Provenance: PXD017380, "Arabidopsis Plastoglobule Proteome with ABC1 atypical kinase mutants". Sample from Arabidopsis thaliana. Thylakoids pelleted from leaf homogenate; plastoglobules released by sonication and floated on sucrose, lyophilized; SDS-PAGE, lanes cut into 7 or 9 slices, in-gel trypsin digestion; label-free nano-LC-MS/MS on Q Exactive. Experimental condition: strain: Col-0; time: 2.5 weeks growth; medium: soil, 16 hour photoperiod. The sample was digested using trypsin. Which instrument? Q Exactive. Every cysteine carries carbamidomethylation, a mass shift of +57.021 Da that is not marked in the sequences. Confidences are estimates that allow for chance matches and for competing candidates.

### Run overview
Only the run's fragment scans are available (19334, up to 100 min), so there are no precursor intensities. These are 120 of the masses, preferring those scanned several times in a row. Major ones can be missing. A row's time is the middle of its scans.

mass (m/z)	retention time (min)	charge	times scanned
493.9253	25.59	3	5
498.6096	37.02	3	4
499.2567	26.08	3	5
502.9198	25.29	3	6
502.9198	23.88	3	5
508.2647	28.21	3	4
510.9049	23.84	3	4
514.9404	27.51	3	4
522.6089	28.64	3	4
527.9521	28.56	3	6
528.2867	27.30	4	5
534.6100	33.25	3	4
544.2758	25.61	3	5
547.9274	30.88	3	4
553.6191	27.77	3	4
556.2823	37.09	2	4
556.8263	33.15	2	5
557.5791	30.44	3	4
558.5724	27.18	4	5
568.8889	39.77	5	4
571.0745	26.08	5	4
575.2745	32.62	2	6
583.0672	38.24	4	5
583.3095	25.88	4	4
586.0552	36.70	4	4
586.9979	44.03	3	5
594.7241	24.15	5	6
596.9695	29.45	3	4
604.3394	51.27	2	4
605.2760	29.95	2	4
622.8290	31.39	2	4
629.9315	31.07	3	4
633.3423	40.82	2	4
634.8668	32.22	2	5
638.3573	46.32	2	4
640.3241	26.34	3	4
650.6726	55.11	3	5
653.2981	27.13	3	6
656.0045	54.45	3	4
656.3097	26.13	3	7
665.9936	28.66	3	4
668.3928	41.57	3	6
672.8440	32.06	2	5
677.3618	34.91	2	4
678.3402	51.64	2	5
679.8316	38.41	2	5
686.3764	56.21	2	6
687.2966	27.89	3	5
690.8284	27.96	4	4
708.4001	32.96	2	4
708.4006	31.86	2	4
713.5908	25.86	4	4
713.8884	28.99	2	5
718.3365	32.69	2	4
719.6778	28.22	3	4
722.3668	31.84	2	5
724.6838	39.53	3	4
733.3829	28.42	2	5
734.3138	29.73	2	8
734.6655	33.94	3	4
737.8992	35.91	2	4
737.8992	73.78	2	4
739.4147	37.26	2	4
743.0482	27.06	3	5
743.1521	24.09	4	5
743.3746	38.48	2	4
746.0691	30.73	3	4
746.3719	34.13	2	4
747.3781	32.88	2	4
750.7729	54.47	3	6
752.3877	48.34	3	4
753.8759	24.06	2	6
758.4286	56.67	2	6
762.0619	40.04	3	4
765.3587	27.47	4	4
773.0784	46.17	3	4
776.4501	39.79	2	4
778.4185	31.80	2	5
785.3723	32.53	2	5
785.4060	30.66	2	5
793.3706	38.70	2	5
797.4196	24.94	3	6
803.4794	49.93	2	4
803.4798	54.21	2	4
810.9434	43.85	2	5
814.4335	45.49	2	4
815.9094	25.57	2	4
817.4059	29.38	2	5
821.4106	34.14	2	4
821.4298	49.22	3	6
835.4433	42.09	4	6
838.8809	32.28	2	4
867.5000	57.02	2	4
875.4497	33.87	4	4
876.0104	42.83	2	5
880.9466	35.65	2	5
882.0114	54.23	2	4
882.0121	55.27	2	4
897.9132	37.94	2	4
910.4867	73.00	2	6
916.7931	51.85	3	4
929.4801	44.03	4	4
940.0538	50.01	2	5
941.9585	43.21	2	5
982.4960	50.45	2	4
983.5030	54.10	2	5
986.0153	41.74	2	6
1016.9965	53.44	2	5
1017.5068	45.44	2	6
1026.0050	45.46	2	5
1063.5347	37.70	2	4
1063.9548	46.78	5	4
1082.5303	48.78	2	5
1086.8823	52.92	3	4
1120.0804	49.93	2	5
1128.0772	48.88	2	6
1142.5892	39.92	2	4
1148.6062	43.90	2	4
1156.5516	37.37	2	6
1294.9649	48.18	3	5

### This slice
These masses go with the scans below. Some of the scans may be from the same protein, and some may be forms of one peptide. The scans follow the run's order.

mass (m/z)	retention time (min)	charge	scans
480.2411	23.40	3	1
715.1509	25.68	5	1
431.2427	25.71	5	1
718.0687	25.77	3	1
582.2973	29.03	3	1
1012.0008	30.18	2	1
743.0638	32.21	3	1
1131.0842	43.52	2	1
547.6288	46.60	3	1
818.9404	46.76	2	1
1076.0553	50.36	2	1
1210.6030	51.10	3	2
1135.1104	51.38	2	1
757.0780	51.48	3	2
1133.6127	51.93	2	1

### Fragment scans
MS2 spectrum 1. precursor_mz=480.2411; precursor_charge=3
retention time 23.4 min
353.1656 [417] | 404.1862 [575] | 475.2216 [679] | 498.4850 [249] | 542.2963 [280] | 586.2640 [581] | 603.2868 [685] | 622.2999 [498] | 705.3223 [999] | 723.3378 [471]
Rank 1: HGVEAGATLQAGGDR - high, 90%
What each peak is:
  705.3223 b(8)-H2O
  603.2868 y(6)
  475.2216 y(5)
  586.2640 y(6)-NH3
  404.1862 y(4)
  622.2999 b(7)
  723.3378 b(8)
  353.1656 b(8)-H2O++

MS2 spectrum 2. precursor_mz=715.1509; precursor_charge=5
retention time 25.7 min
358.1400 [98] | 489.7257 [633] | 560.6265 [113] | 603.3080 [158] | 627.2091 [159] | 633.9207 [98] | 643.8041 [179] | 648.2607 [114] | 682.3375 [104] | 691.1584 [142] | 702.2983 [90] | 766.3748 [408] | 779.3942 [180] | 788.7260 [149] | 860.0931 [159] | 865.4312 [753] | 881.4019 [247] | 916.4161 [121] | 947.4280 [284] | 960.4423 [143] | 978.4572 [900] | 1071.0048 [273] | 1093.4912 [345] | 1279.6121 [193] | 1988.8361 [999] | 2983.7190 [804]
Rank 1: LNVKPSKPSKPSDNGEGGDKEQSVDPDYNLNDK - low, 60%
What each peak is:
  978.4572 y(8)
  865.4312 b(25)+++
  489.7257 y(8)++
  766.3748 y(6)
  1093.4912 y(9)
  947.4280 y(17)++
  881.4019 y(7)
  603.3080 y(5)
  960.4423 y(8)-H2O

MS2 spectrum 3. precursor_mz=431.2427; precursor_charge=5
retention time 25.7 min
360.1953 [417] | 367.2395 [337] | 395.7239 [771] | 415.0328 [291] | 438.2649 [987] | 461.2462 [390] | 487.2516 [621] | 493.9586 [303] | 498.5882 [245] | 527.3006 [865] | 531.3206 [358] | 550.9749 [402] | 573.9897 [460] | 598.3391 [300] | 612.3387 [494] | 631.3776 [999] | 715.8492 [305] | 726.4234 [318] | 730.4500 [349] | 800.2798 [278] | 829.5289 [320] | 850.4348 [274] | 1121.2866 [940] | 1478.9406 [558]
Rank 1: M[+15.9949]VIAAAGAVKHEEVVEQVKK - high, 90%
What each peak is:
  631.3776 y(5)
  527.3006 y(14)+++
  360.1953 b(3)
  550.9749 y(15)+++
  730.4500 y(6)
  829.5289 y(7)
  726.4234 y(12)++
  598.3391 y(17)+++

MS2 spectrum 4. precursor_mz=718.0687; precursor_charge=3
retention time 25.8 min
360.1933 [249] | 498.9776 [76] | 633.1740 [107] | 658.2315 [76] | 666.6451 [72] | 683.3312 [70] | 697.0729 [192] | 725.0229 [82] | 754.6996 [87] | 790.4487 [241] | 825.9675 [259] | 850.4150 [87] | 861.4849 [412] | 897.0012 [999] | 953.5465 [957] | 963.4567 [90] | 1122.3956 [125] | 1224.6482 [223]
Rank 1: M[+15.9949]VIAAAGAVKHEEVVEQVKK - high, 90%
What each peak is:
  897.0012 y(17)++
  953.5465 y(18)++
  861.4849 y(16)++
  825.9675 y(15)++
  360.1933 b(3)
  790.4487 y(14)++

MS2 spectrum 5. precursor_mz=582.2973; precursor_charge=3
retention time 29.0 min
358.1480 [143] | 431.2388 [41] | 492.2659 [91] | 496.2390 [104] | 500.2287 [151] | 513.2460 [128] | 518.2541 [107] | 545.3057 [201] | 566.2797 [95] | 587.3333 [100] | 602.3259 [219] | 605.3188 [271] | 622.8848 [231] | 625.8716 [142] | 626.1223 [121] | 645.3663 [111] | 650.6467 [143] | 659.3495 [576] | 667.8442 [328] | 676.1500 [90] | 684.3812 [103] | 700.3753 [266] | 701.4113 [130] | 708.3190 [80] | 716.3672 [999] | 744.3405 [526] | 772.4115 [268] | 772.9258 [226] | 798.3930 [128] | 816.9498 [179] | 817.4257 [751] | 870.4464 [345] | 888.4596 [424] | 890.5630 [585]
Rank 1: ISETSPEIATGGGGGNIGK - high, 90%
What each peak is:
  716.3672 y(9)
  817.4257 y(10)
  659.3495 y(8)
  744.3405 b(7)
  888.4596 y(11)
  870.4464 y(11)-H2O
  605.3188 y(14)-H2O++
  602.3259 y(7)
  545.3057 y(6)
  500.2287 b(5)-H2O
  518.2541 b(5)
  492.2659 y(12)-H2O++

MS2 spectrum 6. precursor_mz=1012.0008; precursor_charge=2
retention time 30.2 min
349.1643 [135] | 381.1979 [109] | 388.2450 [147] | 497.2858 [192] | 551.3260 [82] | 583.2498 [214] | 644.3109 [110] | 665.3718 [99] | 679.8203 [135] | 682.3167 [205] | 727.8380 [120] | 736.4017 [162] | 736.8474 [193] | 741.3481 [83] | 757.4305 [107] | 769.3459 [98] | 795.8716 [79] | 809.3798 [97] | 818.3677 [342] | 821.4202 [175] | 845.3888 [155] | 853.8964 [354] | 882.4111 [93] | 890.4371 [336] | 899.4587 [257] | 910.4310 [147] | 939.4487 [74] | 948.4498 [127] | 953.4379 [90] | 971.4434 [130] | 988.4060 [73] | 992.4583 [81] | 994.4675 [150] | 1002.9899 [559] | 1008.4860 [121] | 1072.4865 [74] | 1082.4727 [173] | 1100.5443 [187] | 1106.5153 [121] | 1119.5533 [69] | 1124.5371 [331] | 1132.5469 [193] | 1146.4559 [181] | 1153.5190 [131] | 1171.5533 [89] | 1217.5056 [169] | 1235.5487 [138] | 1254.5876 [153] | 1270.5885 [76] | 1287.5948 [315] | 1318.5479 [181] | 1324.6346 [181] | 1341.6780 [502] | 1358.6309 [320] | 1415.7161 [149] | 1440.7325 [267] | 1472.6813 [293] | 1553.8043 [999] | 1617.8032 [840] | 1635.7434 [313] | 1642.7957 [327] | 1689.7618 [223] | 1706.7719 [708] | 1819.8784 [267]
Rank 1: KDHSDVSNQLYANYAIGK - very high, 99%
What each peak is:
  1706.7719 b(15)
  1002.9899 prec-H2O++
  1341.6780 y(12)
  853.8964 b(15)++
  818.3677 b(14)++
  890.4371 y(16)++
  1124.5371 b(10)
  1642.7957 y(15)
  1358.6309 b(12)
  1287.5948 b(11)
  1635.7434 b(14)
  1472.6813 b(13)
  1819.8784 b(16)
  1440.7325 y(13)
  899.4587 y(8)
  1689.7618 b(15)-NH3
  583.2498 b(5)
  682.3167 b(6)
  736.8474 b(13)++
  1324.6346 y(12)-NH3
  736.4017 y(7)
  845.3888 b(15)-NH3++
  910.4310 b(16)++
  679.8203 b(12)++
  1106.5153 b(10)-H2O
  727.8380 b(13)-H2O++
  644.3109 b(11)++
  665.3718 y(6)
  769.3459 b(7)
  809.3798 b(14)-H2O++
  741.3481 a(7)
  551.3260 y(5)
  1270.5885 b(11)-NH3
  939.4487 y(17)-NH3++

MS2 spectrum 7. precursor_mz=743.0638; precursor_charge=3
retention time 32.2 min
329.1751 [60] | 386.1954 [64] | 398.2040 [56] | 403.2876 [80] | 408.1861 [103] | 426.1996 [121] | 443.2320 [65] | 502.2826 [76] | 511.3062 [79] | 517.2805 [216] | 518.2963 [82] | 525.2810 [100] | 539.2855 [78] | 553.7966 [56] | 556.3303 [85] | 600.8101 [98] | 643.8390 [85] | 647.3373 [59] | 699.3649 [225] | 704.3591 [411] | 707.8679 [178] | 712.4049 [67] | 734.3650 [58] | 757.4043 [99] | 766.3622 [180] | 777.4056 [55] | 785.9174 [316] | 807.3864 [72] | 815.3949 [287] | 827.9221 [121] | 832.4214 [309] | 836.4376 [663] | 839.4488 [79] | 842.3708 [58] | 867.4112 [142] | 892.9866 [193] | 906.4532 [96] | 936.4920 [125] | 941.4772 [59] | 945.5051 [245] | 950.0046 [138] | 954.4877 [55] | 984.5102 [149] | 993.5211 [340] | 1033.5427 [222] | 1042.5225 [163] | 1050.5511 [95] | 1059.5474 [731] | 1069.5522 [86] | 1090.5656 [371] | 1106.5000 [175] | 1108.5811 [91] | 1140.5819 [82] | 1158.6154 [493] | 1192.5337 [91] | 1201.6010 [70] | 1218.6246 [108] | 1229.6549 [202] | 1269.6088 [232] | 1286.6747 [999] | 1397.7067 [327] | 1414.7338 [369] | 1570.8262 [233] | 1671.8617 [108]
Rank 1: AGISNLTGVQGAVNIQGEDQKK - very high, 99%
What each peak is:
  1286.6747 y(12)
  1059.5474 y(9)
  836.4376 y(16)++
  1158.6154 y(10)
  704.3591 y(6)
  1414.7338 y(13)
  993.5211 y(19)++
  1397.7067 y(13)-NH3
  785.9174 y(15)++
  832.4214 y(7)
  815.3949 y(7)-NH3
  945.5051 y(8)
  1570.8262 y(15)
  699.3649 y(13)-NH3++
  1229.6549 y(11)
  892.9866 y(17)++
  707.8679 y(13)++
  1042.5225 y(9)-NH3
  984.5102 y(19)-H2O++
  950.0046 y(18)++
  827.9221 y(16)-NH3++
  426.1996 b(5)-NH3
  1671.8617 y(16)
  757.4043 y(14)++
  643.8390 y(12)++
  518.2963 y(4)
  539.2855 b(6)-NH3
  443.2320 b(5)
  647.3373 y(5)
  777.4056 y(15)-NH3++

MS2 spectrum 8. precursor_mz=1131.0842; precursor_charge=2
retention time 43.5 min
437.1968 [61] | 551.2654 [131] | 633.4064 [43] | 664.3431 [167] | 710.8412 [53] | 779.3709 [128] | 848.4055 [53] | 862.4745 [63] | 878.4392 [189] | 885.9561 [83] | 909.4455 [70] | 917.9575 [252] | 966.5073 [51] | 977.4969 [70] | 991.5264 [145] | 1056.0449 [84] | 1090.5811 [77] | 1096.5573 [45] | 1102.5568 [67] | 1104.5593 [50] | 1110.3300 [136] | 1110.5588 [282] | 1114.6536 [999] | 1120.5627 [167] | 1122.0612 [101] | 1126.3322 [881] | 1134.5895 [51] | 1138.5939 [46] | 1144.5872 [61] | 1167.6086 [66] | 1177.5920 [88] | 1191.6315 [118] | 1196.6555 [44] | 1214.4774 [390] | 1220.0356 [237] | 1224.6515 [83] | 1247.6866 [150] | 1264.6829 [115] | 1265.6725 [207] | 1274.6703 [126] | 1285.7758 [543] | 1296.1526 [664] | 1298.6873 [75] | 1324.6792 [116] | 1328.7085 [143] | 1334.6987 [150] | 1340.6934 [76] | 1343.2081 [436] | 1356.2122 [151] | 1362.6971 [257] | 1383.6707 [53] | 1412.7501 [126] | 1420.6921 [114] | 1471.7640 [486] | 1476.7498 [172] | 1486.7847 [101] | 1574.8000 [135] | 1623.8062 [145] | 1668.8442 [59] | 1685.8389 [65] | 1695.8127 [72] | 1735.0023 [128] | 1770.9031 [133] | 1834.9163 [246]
Rank 1: no confident match

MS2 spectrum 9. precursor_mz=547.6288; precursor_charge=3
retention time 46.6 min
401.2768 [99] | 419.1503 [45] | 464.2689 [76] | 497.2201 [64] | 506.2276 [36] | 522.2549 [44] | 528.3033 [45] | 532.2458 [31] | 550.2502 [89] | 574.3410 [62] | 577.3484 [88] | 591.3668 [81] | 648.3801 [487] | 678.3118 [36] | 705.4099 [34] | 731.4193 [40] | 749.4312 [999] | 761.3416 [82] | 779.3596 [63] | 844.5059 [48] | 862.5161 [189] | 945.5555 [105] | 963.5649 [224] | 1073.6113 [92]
Rank 1: SGYELQTLTGW[+3.9949]LLR - very low, 35%
What each peak is:
  749.4312 y(6)
  648.3801 y(5)
  963.5649 y(8)
  862.5161 y(7)
  945.5555 y(8)-H2O
  1073.6113 y(9)-H2O
  550.2502 b(5)
  761.3416 b(7)-H2O
  591.3668 y(4)
  779.3596 b(7)
  574.3410 y(4)-NH3
  844.5059 y(7)-H2O
  522.2549 a(5)
  731.4193 y(6)-H2O
  678.3118 b(6)
  532.2458 b(5)-H2O

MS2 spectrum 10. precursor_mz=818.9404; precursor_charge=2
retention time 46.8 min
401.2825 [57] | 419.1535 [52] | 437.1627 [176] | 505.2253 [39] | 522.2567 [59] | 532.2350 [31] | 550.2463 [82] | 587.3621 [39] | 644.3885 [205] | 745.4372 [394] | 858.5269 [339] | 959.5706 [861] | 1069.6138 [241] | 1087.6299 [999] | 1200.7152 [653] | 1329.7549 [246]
Rank 1: SGYELQTLTGWLLR - very high, 99%
What each peak is:
  1087.6299 y(9)
  959.5706 y(8)
  1200.7152 y(10)
  745.4372 y(6)
  858.5269 y(7)
  1329.7549 y(11)
  1069.6138 y(9)-H2O
  644.3885 y(5)
  437.1627 b(4)
  550.2463 b(5)
  522.2567 a(5)
  401.2825 y(3)
  419.1535 b(4)-H2O
  587.3621 y(4)
  532.2350 b(5)-H2O

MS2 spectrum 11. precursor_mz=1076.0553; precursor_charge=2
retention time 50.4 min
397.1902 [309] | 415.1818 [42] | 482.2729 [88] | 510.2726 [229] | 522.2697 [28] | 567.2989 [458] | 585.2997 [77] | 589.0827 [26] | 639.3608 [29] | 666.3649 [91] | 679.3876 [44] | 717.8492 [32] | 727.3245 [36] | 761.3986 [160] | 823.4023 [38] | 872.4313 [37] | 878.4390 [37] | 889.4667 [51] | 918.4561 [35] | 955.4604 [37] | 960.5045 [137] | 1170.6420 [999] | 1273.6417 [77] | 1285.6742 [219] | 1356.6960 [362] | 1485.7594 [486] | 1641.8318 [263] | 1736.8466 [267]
Rank 1: [-17.0265]-QVWLGVEADPLAQSDDLLAK - very high, 99%
What each peak is:
  1170.6420 y(11)
  1485.7594 y(14)
  567.2989 b(5)
  1356.6960 y(13)
  397.1902 b(3)
  1641.8318 y(16)
  510.2726 b(4)
  1285.6742 y(12)
  761.3986 y(7)
  960.5045 y(9)
  666.3649 b(6)
  889.4667 y(8)
  415.1818 VEAD internal
  872.4313 y(8)-NH3

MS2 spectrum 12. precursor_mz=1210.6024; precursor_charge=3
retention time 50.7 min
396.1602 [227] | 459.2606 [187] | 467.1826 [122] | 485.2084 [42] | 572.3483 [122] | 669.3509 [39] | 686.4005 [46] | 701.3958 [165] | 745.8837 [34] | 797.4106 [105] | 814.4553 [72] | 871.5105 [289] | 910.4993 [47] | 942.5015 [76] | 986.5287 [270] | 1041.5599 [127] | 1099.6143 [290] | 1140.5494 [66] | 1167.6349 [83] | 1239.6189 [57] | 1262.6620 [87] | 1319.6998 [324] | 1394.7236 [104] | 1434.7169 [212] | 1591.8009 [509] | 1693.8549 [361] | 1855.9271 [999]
Rank 1: unidentified
Part of the spectrum fits: QSQSAPLTVEEQIM[+15.9949]TIYTGTNGYLDGLEIGQVR (3+), giving y(5) 572.3483, y(6) 701.3958, y(9) 986.5287, y(10) 1099.6143, y(12) 1319.6998, y(15) 1591.8009, y(17) 1855.9271

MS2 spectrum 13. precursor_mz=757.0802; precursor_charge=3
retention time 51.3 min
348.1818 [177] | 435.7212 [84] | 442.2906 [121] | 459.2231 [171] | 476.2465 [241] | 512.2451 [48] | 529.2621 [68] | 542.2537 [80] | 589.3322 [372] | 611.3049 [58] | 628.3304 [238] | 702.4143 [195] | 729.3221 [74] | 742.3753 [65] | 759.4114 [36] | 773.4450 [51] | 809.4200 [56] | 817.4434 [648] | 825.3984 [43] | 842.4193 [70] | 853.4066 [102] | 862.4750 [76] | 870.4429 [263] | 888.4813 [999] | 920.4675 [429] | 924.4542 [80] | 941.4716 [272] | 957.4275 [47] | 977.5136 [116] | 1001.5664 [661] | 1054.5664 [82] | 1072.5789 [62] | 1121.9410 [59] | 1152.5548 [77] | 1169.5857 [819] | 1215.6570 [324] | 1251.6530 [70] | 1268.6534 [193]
Rank 1: VLDSNVNQALDVLADILQNSK - high, 90%
What each peak is:
  888.4813 y(8)
  1169.5857 b(11)
  1001.5664 y(9)
  817.4434 y(7)
  589.3322 y(5)
  1215.6570 y(11)
  941.4716 b(9)
  870.4429 b(8)
  476.2465 y(4)
  628.3304 b(6)
  702.4143 y(6)
  1268.6534 b(12)
  459.2231 y(4)-NH3
  853.4066 b(8)-NH3
  1054.5664 b(10)
  924.4542 b(9)-NH3
  1152.5548 b(11)-NH3
  862.4750 y(16)-NH3++
  529.2621 b(5)
  742.3753 b(7)
  611.3049 b(6)-NH3

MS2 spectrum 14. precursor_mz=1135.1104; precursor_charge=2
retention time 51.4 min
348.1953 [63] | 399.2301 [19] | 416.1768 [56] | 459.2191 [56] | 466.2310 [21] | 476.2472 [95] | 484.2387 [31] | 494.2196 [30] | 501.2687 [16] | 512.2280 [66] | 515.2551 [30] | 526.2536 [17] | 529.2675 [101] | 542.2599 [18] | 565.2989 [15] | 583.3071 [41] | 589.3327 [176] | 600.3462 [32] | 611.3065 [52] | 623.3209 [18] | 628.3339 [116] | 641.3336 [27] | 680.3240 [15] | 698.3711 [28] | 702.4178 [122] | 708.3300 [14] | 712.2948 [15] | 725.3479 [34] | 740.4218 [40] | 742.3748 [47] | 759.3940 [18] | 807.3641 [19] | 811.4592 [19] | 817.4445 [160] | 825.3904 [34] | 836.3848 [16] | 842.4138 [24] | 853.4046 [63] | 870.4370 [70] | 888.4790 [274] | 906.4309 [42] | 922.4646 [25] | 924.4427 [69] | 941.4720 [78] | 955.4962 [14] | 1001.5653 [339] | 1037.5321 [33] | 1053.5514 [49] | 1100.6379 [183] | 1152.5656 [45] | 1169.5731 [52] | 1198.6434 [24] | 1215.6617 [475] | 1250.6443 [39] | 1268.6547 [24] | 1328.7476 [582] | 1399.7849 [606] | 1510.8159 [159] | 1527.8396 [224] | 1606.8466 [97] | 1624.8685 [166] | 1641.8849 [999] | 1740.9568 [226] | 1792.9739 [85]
Same neutral mass as scan 13, in a different charge state and at about the same time. Shared peaks include scan 13's b(12), y(4), y(5), y(6), y(7), y(8), y(9) and y(11).
Rank 1: VLDSNVNQALDVLADILQNSK - very high, 99%
What each peak is:
  1641.8849 y(15)
  1399.7849 y(13)
  1328.7476 y(12)
  1215.6617 y(11)
  1001.5653 y(9)
  888.4790 y(8)
  1740.9568 y(16)
  1527.8396 y(14)
  1100.6379 y(10)
  589.3327 y(5)
  1624.8685 y(15)-NH3
  817.4445 y(7)
  1510.8159 y(14)-NH3
  702.4178 y(6)
  628.3339 b(6)
  529.2675 b(5)
  476.2472 y(4)
  941.4720 b(9)
  870.4370 b(8)
  924.4427 b(9)-NH3
  853.4046 b(8)-NH3
  416.1768 DSNV internal
  459.2191 y(4)-NH3
  611.3065 b(6)-NH3
  742.3748 b(7)
  1152.5656 b(11)-NH3
  1250.6443 b(12)-H2O
  725.3479 b(7)-NH3
  1037.5321 b(10)-NH3
  1268.6547 b(12)
  1198.6434 y(11)-NH3
  501.2687 a(5)

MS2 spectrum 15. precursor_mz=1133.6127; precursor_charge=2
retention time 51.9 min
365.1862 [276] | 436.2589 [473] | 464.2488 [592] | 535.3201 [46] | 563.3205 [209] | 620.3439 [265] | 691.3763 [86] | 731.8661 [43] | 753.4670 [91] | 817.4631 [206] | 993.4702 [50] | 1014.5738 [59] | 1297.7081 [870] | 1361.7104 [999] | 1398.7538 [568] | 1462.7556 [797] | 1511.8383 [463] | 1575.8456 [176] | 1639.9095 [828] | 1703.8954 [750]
Rank 1: [-17.0265]-QPVGVVGAITPWNFPLAM[+15.9949]ITR - high, 90%
What each peak is:
  1361.7104 y(11)
  1297.7081 y(11)-CH4SO
  1639.9095 y(15)-CH4SO
  1462.7556 y(12)
  1703.8954 y(15)
  464.2488 b(5)
  1398.7538 y(12)-CH4SO
  436.2589 a(5)
  1511.8383 y(13)-CH4SO
  365.1862 b(4)
  620.3439 b(7)
  563.3205 b(6)
  817.4631 y(7)
  1575.8456 y(13)
  753.4670 y(7)-CH4SO
  691.3763 b(8)
  1014.5738 y(9)-CH4SO

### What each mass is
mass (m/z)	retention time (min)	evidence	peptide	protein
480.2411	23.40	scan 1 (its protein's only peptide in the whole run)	HGVEAGATLQAGGDR	ALDH2B7 (rests on one peptide)
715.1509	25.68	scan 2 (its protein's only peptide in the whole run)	LNVKPSKPSKPSDNGEGGDKEQSVDPDYNLNDK (uncertain)	CHUP1, if the peptide is right (rests on one peptide)
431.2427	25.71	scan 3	M[+15.9949]VIAAAGAVKHEEVVEQVKK	MPPbeta
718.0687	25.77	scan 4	M[+15.9949]VIAAAGAVKHEEVVEQVKK	MPPbeta
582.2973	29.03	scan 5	ISETSPEIATGGGGGNIGK	Protein RETICULATA-RELATED 1, chloroplastic (A0A654G4D5)
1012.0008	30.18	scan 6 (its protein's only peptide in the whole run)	KDHSDVSNQLYANYAIGK	VHA-B3 (or a close relative) (rests on one peptide)
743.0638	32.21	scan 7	AGISNLTGVQGAVNIQGEDQKK	CFBP1
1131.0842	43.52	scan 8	unknown	-
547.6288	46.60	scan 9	SGYELQTLTGW[+3.9949]LLR (only a guess)	CFBP1, if the peptide is right
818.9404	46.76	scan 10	SGYELQTLTGWLLR	CFBP1
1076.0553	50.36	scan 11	[-17.0265]-QVWLGVEADPLAQSDDLLAK	Protein RETICULATA-RELATED 1, chloroplastic (A0A654G4D5)
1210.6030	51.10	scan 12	unknown	-
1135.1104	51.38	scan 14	VLDSNVNQALDVLADILQNSK	MPPbeta
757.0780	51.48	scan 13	VLDSNVNQALDVLADILQNSK	MPPbeta
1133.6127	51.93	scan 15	[-17.0265]-QPVGVVGAITPWNFPLAM[+15.9949]ITR	ALDH5F1

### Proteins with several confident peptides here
- Scans 3, 4, 13 and 14: 2 peptides of Probable mitochondrial-processing peptidase subunit beta, mitochondrial (MPPbeta, Q42290). These scans cover residues 185-205 and 279-298 of its 531 residues.
- Scans 5 and 11: 2 peptides of Protein RETICULATA-RELATED 1, chloroplastic (AN1_LOCUS23219, A0A654G4D5). These scans cover residues 109-127 and 442-461 of its 521 residues.
- Scans 7 and 10: 2 peptides of Fructose-1,6-bisphosphatase 1, chloroplastic (CFBP1, P25851). These scans cover residues 76-89 and 121-142 of its 417 residues. Scan 9 may belong here too.